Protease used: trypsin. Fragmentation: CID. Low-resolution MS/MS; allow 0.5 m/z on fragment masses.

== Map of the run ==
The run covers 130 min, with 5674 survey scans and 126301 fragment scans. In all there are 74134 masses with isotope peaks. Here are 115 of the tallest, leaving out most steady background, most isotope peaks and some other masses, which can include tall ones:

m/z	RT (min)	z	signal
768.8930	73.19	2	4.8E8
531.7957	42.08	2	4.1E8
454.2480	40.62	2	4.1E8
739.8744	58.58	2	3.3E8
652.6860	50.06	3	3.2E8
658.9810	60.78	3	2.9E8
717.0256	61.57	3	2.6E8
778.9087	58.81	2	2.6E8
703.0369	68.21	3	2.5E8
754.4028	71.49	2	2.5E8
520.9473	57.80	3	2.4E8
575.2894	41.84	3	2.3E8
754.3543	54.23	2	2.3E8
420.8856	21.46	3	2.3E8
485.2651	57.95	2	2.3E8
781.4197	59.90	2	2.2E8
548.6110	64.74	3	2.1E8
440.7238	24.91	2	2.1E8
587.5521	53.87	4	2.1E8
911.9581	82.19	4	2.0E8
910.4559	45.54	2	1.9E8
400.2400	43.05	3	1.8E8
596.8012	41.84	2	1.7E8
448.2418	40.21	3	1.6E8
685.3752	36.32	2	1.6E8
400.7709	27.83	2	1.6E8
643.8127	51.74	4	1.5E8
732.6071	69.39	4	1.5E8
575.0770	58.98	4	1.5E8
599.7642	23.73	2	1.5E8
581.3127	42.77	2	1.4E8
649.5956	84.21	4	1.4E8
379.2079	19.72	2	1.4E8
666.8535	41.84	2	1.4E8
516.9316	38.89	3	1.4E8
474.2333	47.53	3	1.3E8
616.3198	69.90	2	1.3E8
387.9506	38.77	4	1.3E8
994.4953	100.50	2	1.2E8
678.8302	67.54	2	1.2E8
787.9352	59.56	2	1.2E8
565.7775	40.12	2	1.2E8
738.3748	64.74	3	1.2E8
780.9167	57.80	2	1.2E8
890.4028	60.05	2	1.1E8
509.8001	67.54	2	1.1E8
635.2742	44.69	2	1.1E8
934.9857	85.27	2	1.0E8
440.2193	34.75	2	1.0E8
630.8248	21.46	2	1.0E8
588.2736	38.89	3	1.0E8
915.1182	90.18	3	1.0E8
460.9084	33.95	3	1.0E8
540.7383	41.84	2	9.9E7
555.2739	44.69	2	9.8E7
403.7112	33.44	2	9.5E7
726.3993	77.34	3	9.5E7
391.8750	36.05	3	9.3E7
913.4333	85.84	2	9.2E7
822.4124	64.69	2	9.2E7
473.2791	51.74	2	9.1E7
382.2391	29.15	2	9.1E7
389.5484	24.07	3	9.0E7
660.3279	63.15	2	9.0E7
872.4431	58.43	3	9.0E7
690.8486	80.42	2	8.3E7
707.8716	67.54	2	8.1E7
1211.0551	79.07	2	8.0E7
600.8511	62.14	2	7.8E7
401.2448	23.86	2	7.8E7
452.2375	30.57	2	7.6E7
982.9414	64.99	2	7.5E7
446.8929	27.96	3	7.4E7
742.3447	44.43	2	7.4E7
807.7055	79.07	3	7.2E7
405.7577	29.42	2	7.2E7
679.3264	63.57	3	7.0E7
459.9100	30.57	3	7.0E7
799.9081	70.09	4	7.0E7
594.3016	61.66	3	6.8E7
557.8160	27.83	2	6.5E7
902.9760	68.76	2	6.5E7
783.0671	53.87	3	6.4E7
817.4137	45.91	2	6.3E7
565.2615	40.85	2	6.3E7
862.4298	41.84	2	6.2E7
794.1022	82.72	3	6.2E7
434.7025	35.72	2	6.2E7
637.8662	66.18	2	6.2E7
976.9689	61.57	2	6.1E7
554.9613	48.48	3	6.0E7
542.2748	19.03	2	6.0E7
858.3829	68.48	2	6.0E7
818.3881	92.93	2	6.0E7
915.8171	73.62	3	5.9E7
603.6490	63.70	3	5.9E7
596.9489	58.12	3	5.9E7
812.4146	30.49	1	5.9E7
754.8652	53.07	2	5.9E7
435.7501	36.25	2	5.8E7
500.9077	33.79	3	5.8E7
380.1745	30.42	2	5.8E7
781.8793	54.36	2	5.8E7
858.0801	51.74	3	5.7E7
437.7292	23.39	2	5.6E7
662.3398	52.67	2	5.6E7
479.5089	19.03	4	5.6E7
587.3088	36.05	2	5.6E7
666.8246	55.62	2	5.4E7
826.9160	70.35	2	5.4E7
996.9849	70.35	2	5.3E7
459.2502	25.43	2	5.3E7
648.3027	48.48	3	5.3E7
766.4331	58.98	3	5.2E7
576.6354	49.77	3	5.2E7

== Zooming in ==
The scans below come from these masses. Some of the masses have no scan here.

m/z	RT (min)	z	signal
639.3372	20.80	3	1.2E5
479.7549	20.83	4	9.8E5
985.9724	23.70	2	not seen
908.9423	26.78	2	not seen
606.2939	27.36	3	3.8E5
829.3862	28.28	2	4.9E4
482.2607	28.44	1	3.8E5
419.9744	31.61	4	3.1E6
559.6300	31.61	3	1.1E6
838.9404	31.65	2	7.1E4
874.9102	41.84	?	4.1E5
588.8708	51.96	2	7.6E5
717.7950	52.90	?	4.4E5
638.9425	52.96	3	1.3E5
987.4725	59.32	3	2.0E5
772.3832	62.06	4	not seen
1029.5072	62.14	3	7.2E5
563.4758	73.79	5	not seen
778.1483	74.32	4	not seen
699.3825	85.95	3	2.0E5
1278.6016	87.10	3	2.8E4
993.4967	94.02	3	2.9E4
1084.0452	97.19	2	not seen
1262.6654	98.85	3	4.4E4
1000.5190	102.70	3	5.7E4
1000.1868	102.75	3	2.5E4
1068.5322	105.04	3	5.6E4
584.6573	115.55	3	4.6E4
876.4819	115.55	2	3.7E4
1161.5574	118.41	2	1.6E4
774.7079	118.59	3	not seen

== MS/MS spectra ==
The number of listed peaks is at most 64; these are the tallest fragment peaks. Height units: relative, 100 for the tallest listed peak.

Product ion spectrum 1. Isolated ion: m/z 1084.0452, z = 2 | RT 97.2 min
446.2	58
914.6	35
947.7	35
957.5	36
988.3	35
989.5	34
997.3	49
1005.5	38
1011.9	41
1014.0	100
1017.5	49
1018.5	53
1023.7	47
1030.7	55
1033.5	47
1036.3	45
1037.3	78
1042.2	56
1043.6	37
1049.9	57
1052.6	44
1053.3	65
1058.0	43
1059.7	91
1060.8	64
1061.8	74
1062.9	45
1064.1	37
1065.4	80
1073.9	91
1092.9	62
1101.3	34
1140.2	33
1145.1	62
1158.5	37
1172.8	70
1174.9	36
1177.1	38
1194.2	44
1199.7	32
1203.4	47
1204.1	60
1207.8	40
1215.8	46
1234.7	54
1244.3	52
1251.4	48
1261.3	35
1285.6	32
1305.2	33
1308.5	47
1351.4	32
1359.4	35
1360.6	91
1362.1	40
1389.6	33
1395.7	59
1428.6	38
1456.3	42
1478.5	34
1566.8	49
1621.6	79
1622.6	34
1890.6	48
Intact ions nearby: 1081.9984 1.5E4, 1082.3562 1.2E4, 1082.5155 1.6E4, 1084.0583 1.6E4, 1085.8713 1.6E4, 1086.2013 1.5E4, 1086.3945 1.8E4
Match: GFIQ(deam)VYVDQVDEDIVAVTR (prob. 25%)
Matched peaks: 446.2 [y4] | 1017.5 [y9] | 1244.3 [y11] | 1359.4 [y12] | 1621.6 [y14]

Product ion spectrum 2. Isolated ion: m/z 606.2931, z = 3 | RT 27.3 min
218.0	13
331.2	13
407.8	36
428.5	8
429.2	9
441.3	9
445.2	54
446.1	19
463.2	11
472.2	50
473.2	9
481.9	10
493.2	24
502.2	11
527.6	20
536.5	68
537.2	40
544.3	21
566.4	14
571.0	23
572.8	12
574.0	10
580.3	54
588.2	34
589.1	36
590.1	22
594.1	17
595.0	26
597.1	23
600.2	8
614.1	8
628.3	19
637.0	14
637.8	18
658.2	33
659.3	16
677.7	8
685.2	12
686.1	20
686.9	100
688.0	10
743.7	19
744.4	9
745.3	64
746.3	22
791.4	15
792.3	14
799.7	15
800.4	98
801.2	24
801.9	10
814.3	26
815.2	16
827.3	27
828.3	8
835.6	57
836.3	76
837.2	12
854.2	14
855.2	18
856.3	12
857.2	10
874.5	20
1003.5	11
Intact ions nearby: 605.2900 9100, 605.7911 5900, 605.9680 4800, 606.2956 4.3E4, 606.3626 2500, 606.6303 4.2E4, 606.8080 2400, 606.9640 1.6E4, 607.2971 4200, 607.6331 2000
Match: RQAEEAEEQ(deam)SNVNLAK (prob. 80%) / RQAEEAEEQSN(deam)VNLAK (prob. 20%)
Matched peaks (first sequence): 218.0 [y2] | 331.2 [y3] | 407.8 [b7++] | 428.5 [y8-H2O++] | 445.2 [y4] | 446.1 [y4 M+1] | 463.2 [b8-H2O++] | 472.2 [b8++] | 502.2 [y9++] | 527.6 [b9-H2O++] | 536.5 [b9++] | 544.3 [y5] | 580.3 [b10++] | 597.1 [b5-NH3] | 600.2 [parent-H2O+++] | 614.1 [b5] | 628.3 [b11-H2O++] | 658.2 [y6] | 659.3 [y6 M+1] | 677.7 [b12-H2O++] | 685.2 [b6] | 686.9 [b12++] | 743.7 [b13++] | 745.3 [y7] | 746.3 [y7 M+1] | 791.4 [b14-H2O++] | 800.4 [b14++] | 814.3 [b7] | 815.2 [b7 M+1] | 836.3 [b15++] | 874.5 [y8] | 1003.5 [y9]

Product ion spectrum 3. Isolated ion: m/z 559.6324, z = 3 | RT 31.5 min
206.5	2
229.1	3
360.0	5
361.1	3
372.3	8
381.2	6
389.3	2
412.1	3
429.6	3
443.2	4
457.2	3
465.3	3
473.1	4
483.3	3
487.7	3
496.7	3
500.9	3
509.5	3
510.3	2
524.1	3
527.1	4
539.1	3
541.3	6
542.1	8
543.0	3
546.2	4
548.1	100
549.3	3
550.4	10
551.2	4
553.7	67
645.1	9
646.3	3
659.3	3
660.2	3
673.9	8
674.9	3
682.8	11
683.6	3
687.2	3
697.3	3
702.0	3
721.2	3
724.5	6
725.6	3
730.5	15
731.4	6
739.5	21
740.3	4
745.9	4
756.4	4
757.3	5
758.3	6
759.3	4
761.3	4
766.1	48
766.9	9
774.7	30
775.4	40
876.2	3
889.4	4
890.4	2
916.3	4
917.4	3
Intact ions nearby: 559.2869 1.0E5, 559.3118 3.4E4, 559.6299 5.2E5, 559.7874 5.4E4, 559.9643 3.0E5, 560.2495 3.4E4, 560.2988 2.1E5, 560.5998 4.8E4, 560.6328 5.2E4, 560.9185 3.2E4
Match: KAIGAFAAADSFDHKK (prob. 99%)
Matched peaks: 412.1 [y3] | 553.7 [parent-H2O+++] | 659.3 [b7] | 682.8 [y13++] | 730.5 [b8] | 731.4 [b8 M+1] | 739.5 [y14++] | 761.3 [y6] | 766.1 [b15++] | 774.7 [y15++]

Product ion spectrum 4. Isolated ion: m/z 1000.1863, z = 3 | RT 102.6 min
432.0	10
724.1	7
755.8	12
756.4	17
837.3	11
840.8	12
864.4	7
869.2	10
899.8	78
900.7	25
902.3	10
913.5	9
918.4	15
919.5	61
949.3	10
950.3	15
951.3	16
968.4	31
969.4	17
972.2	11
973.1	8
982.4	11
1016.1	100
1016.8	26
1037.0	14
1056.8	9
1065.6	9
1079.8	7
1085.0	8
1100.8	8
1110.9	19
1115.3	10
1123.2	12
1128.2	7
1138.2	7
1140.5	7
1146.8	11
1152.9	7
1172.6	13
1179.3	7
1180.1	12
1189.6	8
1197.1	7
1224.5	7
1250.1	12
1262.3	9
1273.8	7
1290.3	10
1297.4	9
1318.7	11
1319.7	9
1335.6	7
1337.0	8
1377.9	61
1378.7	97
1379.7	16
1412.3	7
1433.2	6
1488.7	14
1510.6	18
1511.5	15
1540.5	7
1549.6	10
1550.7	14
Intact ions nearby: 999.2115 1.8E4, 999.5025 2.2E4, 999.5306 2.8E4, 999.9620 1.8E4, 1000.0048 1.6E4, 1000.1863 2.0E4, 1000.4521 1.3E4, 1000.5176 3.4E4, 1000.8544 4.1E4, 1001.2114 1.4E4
Match: TIIVDVLDVPGPVGIPFLSDNLTNDSC(cam)K (prob. 90%)
Matched peaks: 724.1 [y6] | 755.8 [y13++] | 837.3 [y7] | 840.8 [y15++] | 951.3 [y8] | 968.4 [b9] | 969.4 [b9 M+1] | 1016.1 [y19++] | 1065.6 [b10 or y20++] | 1123.2 [y21++] | 1138.2 [b22++] | 1318.7 [b13] | 1319.7 [b13 M+1] | 1488.7 [b15] | 1510.6 [y13] | 1511.5 [y13 M+1]

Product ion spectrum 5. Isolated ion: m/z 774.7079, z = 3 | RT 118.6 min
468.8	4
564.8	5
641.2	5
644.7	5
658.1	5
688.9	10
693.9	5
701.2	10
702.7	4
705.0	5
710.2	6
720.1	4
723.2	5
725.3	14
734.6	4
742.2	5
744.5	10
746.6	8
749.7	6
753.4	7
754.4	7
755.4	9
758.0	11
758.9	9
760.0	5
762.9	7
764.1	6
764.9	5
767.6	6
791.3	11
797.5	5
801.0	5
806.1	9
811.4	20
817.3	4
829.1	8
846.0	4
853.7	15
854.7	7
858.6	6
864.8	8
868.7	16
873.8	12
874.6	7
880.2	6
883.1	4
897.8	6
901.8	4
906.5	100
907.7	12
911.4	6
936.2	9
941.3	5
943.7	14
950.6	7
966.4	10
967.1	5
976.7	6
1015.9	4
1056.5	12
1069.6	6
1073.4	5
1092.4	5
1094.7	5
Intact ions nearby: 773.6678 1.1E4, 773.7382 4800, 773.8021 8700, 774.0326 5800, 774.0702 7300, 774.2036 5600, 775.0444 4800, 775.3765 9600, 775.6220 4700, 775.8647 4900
Match: YNFYLPFFFFGPIMTFDR (prob. 90%)
Matched peaks: 701.2 [b5] | 811.4 [y13++] | 936.2 [y8] | 943.7 [b15++] | 1092.4 [b8]

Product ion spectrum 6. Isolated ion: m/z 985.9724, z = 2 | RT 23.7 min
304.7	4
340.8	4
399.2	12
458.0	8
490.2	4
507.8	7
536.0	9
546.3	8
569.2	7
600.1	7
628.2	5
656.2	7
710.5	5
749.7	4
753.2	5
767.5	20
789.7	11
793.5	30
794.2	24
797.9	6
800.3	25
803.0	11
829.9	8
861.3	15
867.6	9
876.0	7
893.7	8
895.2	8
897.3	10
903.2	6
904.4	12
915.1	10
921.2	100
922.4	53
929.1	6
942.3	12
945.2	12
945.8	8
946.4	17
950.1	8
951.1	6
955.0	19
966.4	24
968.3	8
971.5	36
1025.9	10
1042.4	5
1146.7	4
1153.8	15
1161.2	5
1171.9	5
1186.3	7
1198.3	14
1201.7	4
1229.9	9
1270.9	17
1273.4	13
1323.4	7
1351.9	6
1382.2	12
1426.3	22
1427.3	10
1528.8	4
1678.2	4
Match: AAAGDGPSASEKEPSAPATEK (prob. 99%)
Matched peaks: 628.2 [y12-H2O++] | 793.5 [y16++] | 797.9 [b18++] | 800.3 [y8] | 915.1 [y19++] | 929.1 [y9] | 1042.4 [b12] | 1186.3 [y11] | 1273.4 [y12] | 1426.3 [b16] | 1427.3 [b16 M+1] | 1528.8 [y15]

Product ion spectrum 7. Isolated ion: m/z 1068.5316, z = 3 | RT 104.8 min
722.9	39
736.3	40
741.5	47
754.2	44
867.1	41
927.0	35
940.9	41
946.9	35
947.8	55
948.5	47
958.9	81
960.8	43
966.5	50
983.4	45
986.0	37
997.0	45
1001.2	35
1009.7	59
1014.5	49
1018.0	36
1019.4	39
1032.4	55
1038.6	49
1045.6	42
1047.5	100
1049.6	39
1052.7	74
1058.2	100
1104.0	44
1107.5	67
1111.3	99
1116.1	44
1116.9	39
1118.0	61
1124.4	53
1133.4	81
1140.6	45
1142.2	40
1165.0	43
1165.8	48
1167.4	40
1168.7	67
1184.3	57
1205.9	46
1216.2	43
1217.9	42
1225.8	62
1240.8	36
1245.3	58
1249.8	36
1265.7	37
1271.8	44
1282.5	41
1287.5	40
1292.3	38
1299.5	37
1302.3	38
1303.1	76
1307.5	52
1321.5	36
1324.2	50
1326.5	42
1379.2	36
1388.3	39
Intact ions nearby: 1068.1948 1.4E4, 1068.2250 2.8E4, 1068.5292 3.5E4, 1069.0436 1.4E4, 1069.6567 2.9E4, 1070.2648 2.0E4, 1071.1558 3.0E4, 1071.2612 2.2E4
Match: LVGVGPEALGLQEFLDGGYFSGELYLDESK with an M+1 precursor (prob. 50%)
Matched peaks: 754.2 [y6] | 1104.0 [b22++] | 1140.6 [y10] | 1168.7 [b23++] | 1184.3 [y21++] | 1240.8 [y22++] | 1287.5 [y11]

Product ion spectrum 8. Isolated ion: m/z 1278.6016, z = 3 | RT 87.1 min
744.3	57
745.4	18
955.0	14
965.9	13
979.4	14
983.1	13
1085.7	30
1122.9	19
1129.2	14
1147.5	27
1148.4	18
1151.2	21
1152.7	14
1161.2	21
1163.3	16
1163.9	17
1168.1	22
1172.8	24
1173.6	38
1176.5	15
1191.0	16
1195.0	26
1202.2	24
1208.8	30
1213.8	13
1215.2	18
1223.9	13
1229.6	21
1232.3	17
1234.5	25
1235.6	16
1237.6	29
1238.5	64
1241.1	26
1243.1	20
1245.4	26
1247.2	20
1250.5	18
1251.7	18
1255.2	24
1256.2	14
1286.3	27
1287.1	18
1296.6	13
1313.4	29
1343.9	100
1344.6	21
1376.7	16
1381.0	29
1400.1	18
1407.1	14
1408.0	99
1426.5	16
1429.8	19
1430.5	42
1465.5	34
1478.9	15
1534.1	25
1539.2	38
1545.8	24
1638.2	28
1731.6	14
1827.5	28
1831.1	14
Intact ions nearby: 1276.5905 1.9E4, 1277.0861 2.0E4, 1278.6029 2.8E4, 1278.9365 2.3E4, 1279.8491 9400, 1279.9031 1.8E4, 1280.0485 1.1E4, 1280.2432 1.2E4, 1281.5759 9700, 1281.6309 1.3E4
Match: EIEDAAQFATADPEPPLEELGYHIYSSDPPFEVR with an M+1 precursor (prob. 60%)
Matched peaks: 744.3 [y6] | 745.4 [y6 M+1] | 1147.5 [b11] | 1148.4 [b11 M+1] | 1173.6 [y20++] | 1237.6 [y21++] | 1286.3 [y22++] | 1343.9 [y23++] | 1429.8 [y25++] | 1465.5 [y26++] | 1478.9 [b27-H2O++] | 1539.2 [y27++] | 1638.2 [y29++] | 1731.6 [y31++]

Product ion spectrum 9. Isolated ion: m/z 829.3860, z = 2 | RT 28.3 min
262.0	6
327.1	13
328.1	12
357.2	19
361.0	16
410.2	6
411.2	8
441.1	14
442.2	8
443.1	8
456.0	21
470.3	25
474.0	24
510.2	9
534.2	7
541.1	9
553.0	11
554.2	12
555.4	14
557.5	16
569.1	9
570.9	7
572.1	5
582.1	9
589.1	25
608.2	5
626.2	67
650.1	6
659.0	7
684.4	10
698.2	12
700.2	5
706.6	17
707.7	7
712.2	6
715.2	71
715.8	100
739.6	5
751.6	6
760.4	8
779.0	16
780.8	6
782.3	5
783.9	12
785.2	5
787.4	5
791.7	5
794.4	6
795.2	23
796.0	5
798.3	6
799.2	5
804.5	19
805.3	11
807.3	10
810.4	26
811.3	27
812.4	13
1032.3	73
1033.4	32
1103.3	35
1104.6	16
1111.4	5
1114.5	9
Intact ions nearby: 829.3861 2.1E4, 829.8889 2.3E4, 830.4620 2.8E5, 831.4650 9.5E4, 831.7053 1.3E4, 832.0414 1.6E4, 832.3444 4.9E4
Match: LDPTQAPSGN(deam)QGSGEAK (prob. 35%) / LDPTQAPSGNQ(deam)GSGEAK (prob. 20%)
Matched peaks (first sequence): 608.2 [b6-H2O] | 626.2 [b6] | 715.8 [y15++] | 782.3 [a8] | 810.4 [b8] | 1032.3 [y11] | 1033.4 [y11 M+1] | 1103.3 [y12]

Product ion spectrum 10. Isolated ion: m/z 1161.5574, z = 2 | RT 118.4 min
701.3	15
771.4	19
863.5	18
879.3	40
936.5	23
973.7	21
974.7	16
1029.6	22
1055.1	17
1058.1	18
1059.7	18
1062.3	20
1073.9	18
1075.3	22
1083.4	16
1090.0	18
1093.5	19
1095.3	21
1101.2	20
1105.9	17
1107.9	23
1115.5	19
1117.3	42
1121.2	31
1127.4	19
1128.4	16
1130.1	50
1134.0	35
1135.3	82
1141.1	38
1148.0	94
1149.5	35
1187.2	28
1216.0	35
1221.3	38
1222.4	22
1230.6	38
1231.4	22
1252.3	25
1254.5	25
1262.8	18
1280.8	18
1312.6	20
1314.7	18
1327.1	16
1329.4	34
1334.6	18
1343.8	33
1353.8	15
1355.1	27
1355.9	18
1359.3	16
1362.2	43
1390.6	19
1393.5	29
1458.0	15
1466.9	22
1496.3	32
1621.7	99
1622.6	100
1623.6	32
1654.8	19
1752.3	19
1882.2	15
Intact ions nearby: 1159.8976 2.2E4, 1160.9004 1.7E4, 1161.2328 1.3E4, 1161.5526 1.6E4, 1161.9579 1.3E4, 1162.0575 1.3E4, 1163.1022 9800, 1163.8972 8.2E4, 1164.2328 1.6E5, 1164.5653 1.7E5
Match: YNFYLPFFFFGPIMTFDR (prob. 90%)
Matched peaks: 701.3 [b5] | 879.3 [y7] | 936.5 [y8] | 1075.3 [b8-NH3] | 1083.4 [y9] | 1230.6 [y10] | 1231.4 [y10 M+1] | 1621.7 [y13] | 1622.6 [y13 M+1]

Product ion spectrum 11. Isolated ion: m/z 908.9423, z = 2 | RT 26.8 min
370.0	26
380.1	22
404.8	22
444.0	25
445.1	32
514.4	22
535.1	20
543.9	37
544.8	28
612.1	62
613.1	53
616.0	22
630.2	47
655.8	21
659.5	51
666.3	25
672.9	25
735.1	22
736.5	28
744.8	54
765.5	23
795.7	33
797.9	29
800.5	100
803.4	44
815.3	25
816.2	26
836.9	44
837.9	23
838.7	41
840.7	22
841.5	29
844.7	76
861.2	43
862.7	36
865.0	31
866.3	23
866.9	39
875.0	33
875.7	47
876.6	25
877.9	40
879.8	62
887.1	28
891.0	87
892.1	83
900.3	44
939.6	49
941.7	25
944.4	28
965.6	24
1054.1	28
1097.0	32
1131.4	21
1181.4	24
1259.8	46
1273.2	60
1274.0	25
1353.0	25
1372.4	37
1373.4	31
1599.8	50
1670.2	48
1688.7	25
Match: no reliable match

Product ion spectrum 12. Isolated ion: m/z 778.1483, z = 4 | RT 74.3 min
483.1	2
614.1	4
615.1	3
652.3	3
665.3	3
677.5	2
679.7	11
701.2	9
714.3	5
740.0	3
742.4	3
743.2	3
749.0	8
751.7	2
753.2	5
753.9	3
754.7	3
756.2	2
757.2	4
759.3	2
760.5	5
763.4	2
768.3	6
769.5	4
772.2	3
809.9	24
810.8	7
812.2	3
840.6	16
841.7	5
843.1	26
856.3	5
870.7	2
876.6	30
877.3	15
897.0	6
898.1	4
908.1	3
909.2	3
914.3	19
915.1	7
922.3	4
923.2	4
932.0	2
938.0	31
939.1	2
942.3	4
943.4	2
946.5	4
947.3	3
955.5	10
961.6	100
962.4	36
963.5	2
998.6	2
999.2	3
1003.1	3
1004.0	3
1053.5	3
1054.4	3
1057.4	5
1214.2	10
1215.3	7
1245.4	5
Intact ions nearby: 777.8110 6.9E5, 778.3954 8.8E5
Match: VQAALTVPSHPYGITLLNCDGHSMTLGWK (prob. 60%)
Matched peaks: 809.9 [y22+++] | 843.1 [y23+++] | 876.6 [y24+++] | 914.3 [y25+++] | 938.0 [y26+++] | 961.6 [y27+++] | 1053.5 [y19++] | 1214.2 [y22++]

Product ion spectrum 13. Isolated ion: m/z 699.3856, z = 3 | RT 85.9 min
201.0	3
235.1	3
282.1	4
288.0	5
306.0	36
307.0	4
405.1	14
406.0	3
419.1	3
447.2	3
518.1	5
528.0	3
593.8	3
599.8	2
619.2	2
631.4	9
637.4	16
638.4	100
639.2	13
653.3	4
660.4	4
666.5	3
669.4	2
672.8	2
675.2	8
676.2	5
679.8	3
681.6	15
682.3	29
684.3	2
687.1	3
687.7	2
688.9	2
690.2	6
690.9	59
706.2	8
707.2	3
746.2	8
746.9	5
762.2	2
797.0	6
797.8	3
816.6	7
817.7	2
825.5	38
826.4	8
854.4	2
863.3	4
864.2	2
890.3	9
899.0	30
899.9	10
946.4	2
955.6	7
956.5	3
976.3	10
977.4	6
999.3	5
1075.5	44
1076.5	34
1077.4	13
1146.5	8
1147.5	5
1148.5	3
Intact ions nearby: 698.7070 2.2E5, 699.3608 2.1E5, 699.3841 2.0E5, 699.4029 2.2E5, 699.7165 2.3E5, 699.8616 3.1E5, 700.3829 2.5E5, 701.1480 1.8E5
Match: VSLFGTDAPAVVNCLHILAR (prob. 75%)
Matched peaks: 282.1 [b3-H2O] | 447.2 [b4] | 637.4 [y18+++] | 653.3 [y12++] | 688.9 [y13++] | 746.2 [y14++] | 797.0 [y15++] | 825.5 [y7] | 826.4 [y7 M+1] | 890.3 [y17-H2O++] | 899.0 [y17++] | 955.6 [y18++] | 999.3 [y19++]

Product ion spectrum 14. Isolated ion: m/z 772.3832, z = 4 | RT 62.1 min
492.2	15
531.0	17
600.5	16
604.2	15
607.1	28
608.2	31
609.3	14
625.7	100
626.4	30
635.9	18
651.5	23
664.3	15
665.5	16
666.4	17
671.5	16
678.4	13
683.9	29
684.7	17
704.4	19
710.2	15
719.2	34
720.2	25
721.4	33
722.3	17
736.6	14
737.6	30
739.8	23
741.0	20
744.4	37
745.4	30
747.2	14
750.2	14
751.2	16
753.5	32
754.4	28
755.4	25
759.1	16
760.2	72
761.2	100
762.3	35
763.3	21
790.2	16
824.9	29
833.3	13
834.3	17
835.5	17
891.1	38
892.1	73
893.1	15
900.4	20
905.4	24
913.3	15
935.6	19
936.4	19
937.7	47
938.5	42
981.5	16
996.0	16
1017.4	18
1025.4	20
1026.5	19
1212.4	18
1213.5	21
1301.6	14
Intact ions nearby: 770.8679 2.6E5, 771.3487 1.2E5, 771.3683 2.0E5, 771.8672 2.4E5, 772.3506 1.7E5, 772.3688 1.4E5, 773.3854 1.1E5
Match: FIQPEEPELEPEPEEIPVQEPEPEKK (prob. 60%)
Matched peaks: 625.7 [y16+++] | 744.4 [b6] | 824.9 [y14++ or y21+++] | 833.3 [b14++] | 900.4 [y23+++] | 937.7 [y16++] | 1212.4 [b10]

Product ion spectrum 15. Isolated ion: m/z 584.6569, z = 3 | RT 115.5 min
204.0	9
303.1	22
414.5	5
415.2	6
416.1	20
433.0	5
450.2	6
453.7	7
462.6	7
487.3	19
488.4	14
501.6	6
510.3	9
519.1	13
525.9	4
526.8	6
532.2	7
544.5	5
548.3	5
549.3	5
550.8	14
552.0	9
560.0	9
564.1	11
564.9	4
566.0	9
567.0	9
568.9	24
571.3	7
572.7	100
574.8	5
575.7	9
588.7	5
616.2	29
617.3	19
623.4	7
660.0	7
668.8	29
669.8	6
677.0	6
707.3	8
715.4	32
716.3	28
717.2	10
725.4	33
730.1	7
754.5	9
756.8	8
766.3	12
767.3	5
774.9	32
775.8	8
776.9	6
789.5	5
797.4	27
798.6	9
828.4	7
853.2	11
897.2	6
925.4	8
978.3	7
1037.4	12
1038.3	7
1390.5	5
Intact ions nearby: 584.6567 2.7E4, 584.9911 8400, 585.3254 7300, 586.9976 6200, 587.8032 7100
Match: GTSFEFALAIVEALVGK (prob. 99%)
Matched peaks: 204.0 [y2] | 303.1 [y3] | 414.5 [y8++] | 416.1 [y4] | 450.2 [y9++] | 453.7 [b9-H2O++] | 462.6 [b9++] | 487.3 [y5] | 510.3 [b10-H2O++] | 519.1 [b10++] | 568.9 [b11++] | 616.2 [y6] | 668.8 [b13++] | 715.4 [y7] | 725.4 [b14++] | 766.3 [b15-H2O++ or b15-NH3++] | 774.9 [b15++] | 797.4 [y15++] | 828.4 [y8] | 853.2 [b8] | 1037.4 [b10] | 1038.3 [b10 M+1]

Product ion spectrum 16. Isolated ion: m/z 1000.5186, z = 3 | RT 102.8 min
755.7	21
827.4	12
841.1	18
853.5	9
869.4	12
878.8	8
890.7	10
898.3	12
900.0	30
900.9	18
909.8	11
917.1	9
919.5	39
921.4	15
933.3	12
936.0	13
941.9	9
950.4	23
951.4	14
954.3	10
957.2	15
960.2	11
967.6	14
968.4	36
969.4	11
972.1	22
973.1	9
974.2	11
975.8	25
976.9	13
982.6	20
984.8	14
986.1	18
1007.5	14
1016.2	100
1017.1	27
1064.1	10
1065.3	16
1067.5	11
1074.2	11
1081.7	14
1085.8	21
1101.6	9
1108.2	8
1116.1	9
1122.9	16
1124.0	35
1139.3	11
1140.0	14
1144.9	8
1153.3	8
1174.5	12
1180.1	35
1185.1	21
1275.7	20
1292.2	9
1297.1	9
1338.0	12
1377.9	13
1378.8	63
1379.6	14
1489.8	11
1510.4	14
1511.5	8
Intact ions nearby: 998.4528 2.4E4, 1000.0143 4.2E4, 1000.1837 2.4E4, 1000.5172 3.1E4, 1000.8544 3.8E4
Match: TIIVDVLDVPGPVGIPFLSDNLTNDSC(cam)K with an M+1 precursor (prob. 30%)
Matched peaks: 869.4 [b8] | 950.4 [b9-H2O] | 951.4 [b9-H2O M+1] | 968.4 [b9] | 969.4 [b9 M+1] | 1016.2 [y19++] | 1065.3 [b10 or y20++] | 1081.7 [b21++] | 1122.9 [y21++] | 1153.3 [y10] | 1510.4 [y13] | 1511.5 [y13 M+1]

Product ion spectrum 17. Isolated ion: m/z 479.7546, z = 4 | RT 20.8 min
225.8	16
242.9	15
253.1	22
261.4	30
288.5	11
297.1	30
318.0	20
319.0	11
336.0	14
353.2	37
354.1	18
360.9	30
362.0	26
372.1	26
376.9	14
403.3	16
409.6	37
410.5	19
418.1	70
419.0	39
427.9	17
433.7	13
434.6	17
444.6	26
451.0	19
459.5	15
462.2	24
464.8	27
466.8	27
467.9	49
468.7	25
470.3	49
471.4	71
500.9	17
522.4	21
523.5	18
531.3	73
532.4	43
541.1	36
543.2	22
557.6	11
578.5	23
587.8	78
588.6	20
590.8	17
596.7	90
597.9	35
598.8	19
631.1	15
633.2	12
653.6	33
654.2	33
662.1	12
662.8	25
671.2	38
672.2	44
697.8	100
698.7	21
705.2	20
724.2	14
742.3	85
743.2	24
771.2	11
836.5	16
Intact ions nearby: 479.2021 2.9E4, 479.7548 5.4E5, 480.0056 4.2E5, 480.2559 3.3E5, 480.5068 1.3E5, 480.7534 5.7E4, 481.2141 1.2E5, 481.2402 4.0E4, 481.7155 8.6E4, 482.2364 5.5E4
Match: KGQHAAEIQ(deam)PLAQSHATK (prob. 90%)
Matched peaks: 297.1 [b3-NH3 or b6++] | 418.1 [b8++] | 522.4 [b5 or b10-H2O++] | 531.3 [b10++] | 541.1 [y10++] | 543.2 [y5] | 587.8 [b11++] | 596.7 [y17+++] | 671.2 [y6] | 697.8 [y13++] | 742.3 [y7] | 743.2 [y7 M+1]

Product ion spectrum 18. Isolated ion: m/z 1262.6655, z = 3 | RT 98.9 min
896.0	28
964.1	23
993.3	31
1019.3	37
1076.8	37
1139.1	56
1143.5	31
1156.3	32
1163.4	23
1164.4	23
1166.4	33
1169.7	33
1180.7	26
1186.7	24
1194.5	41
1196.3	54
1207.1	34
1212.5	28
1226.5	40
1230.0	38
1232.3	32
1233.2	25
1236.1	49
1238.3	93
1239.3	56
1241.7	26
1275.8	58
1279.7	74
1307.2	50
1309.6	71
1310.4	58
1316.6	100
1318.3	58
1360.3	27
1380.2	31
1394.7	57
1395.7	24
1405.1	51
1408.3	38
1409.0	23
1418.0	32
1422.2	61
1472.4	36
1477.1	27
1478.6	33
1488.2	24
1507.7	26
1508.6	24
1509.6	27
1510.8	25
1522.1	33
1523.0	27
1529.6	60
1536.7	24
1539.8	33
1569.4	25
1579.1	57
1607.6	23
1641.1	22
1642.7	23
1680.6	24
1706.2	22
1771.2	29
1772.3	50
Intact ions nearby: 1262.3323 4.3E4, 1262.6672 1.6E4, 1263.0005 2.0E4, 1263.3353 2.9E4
Match: KPSPEELDKGIDPDSPLFQAILDNPVVQ(deam)LGLTNPK (prob. 30%) / KPSPEELDKGIDPDSPLFQAILDNPVVQLGLTN(deam)PK (prob. 25%) / KPSPEELDKGIDPDSPLFQ(deam)AILDNPVVQLGLTNPK (prob. 15%) / KPSPEELDKGIDPDSPLFQAILDNPVVQLGLTNPK with an M+1 precursor (prob. 10%)
Matched peaks (first sequence): 1194.5 [b11] | 1196.3 [b22++] | 1309.6 [b12] | 1310.4 [b12 M+1] | 1409.0 [b26++] | 1772.3 [b33++]

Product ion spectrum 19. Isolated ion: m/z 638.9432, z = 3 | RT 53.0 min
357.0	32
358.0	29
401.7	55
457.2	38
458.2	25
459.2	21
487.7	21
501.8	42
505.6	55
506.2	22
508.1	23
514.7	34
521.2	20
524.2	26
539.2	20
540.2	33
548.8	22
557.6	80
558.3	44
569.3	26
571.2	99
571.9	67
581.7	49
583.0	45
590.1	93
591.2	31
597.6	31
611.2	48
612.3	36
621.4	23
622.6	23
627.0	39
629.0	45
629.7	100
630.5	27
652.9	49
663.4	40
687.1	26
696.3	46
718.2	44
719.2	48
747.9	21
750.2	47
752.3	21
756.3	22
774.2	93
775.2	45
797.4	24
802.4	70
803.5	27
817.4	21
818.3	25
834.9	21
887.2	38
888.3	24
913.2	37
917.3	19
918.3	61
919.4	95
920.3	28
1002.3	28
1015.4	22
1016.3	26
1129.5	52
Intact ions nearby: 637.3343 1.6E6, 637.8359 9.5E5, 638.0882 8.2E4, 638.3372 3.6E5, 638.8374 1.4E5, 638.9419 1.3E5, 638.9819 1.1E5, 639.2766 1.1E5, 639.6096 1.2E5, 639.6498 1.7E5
Match: FVFHNEQ(deam)VYC(cam)PDC(cam)AK (prob. 45%) / FVFHN(deam)EQVYC(cam)PDC(cam)AK (prob. 20%)
Matched peaks (first sequence): 457.2 [y7++] | 501.8 [b8++] | 508.1 [y12+++] | 571.2 [y9++] | 583.0 [b9++] | 590.1 [y5] | 591.2 [y5 M+1] | 663.4 [b10++] | 750.2 [y6] | 752.3 [y12-H2O++] | 756.3 [b6-H2O] | 774.2 [b6] | 775.2 [b6 M+1] | 834.9 [y13++] | 913.2 [y7] | 1002.3 [b8]

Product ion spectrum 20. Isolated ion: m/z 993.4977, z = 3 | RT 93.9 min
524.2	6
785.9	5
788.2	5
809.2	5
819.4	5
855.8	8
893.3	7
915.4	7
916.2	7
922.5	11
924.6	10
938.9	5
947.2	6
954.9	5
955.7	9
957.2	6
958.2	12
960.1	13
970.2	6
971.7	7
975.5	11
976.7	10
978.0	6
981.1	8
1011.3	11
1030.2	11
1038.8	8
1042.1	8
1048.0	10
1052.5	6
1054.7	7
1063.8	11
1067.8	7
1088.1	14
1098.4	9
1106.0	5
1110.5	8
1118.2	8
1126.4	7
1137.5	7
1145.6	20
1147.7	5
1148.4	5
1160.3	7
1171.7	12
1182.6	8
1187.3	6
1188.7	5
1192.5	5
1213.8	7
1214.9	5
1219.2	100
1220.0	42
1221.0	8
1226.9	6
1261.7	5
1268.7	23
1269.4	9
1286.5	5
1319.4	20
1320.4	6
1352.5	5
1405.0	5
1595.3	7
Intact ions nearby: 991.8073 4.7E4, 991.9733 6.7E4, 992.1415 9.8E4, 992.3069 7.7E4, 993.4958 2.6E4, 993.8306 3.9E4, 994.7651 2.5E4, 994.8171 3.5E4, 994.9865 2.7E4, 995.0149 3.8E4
Match: VLETVFDDVIM(ox)VDVLDSGDSAHLTLMK (prob. 50%) / VLETVFDDVIMVDVLDSGDSAHLTLM(ox)K (prob. 35%)
Matched peaks (first sequence): 524.2 [b5-H2O] | 924.6 [y17++] | 981.1 [y18++] | 1088.1 [y20++] | 1145.6 [y21++] | 1219.2 [y22++] | 1268.7 [y23++] | 1319.4 [y24++]

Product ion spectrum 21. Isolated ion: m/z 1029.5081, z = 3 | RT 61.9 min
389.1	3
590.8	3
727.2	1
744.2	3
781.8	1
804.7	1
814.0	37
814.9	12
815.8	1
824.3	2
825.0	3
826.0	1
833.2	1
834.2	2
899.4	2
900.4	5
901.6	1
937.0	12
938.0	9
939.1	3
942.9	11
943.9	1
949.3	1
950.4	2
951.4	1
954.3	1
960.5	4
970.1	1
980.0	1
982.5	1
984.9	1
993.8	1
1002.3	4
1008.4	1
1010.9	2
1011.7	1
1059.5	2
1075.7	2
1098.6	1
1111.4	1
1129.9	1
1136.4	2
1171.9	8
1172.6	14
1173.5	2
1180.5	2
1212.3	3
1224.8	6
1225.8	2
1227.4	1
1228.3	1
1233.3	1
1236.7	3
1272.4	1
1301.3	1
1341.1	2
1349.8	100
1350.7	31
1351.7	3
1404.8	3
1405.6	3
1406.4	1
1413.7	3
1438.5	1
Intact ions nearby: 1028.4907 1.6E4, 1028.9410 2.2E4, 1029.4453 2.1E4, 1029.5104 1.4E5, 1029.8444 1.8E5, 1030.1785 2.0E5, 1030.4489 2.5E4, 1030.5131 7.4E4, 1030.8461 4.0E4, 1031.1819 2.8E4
Match: FIQPEEPELEPEPEEIPVQEPEPEKK (prob. 90%)
Matched peaks: 389.1 [b3] | 590.8 [y10++] | 744.2 [b6] | 937.0 [y24-H2O+++] | 942.9 [y24+++] | 1172.6 [y20++] | 1212.3 [b10] | 1236.7 [y21++] | 1349.8 [y23++] | 1413.7 [y24++]

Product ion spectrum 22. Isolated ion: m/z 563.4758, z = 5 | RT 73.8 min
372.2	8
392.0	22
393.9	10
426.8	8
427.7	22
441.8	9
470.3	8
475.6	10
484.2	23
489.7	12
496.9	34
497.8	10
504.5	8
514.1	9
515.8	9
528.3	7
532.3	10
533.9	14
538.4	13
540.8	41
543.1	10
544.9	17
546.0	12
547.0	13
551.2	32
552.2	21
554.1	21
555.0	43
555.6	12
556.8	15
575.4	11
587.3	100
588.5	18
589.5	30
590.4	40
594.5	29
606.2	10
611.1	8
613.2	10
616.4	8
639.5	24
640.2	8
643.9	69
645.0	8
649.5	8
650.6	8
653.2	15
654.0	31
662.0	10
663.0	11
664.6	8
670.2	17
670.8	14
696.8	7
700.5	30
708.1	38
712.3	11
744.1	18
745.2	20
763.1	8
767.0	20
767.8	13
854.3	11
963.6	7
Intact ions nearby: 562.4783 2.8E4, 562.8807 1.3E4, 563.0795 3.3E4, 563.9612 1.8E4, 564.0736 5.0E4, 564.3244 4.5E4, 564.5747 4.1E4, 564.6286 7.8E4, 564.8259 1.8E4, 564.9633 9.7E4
Match: no reliable match

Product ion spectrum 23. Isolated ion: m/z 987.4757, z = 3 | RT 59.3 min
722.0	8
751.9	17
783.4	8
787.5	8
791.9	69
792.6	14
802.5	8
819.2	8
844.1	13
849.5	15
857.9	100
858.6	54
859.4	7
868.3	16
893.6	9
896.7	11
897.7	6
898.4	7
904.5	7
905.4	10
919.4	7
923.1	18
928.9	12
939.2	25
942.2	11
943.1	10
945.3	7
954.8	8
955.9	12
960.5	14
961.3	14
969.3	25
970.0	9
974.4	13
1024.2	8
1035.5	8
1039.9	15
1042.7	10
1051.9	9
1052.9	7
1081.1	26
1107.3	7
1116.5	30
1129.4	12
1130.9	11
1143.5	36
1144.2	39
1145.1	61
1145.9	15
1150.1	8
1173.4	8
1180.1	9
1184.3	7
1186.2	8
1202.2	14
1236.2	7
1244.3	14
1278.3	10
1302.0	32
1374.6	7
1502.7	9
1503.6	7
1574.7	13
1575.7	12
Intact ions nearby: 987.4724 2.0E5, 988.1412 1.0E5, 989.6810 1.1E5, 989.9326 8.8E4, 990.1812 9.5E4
Match: VGDSPCIGAGGYADNNLGAVSTTGHGESILK (prob. 90%)
Matched peaks: 783.4 [y7] | 849.5 [y17++] | 857.9 [b19-H2O++] | 868.3 [y27+++] | 1024.2 [y20++] | 1042.7 [y10] | 1081.1 [y22++] | 1116.5 [y23++] | 1129.4 [y11] | 1145.1 [y24++] | 1302.0 [y27++]

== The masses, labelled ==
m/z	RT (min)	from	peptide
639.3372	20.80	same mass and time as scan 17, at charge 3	KGQHAAEIQ(deam)PLAQSHATK
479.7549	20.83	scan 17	KGQHAAEIQ(deam)PLAQSHATK
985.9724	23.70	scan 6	AAAGDGPSASEKEPSAPATEK
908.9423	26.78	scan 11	unlabelled
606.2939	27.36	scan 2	RQAEEAEEQ(deam)SNVNLAK (site uncertain)
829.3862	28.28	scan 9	LDPTQAPSGN(deam)QGSGEAK (only a guess)
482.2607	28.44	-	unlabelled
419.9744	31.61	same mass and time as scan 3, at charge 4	KAIGAFAAADSFDHKK
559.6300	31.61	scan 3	KAIGAFAAADSFDHKK
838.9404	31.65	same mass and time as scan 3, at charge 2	KAIGAFAAADSFDHKK
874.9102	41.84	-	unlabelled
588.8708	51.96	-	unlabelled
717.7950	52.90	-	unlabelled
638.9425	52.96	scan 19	FVFHNEQ(deam)VYC(cam)PDC(cam)AK (only a guess)
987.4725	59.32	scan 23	VGDSPCIGAGGYADNNLGAVSTTGHGESILK
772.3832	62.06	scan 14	FIQPEEPELEPEPEEIPVQEPEPEKK (uncertain)
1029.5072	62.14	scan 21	FIQPEEPELEPEPEEIPVQEPEPEKK
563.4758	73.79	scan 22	unlabelled
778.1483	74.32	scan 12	VQAALTVPSHPYGITLLNCDGHSMTLGWK (uncertain)
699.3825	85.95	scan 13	VSLFGTDAPAVVNCLHILAR (uncertain)
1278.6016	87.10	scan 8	EIEDAAQFATADPEPPLEELGYHIYSSDPPFEVR with an M+1 precursor (uncertain)
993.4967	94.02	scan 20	VLETVFDDVIM(ox)VDVLDSGDSAHLTLMK (site uncertain)
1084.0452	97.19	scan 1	GFIQ(deam)VYVDQVDEDIVAVTR (only a guess)
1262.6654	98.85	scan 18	KPSPEELDKGIDPDSPLFQAILDNPVVQ(deam)LGLTNPK (only a guess)
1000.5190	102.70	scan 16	TIIVDVLDVPGPVGIPFLSDNLTNDSC(cam)K with an M+1 precursor (only a guess)
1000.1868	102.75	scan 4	TIIVDVLDVPGPVGIPFLSDNLTNDSC(cam)K
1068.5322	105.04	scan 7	LVGVGPEALGLQEFLDGGYFSGELYLDESK with an M+1 precursor (uncertain)
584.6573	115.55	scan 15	GTSFEFALAIVEALVGK
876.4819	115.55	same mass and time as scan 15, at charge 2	GTSFEFALAIVEALVGK
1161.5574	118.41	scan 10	YNFYLPFFFFGPIMTFDR
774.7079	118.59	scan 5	YNFYLPFFFFGPIMTFDR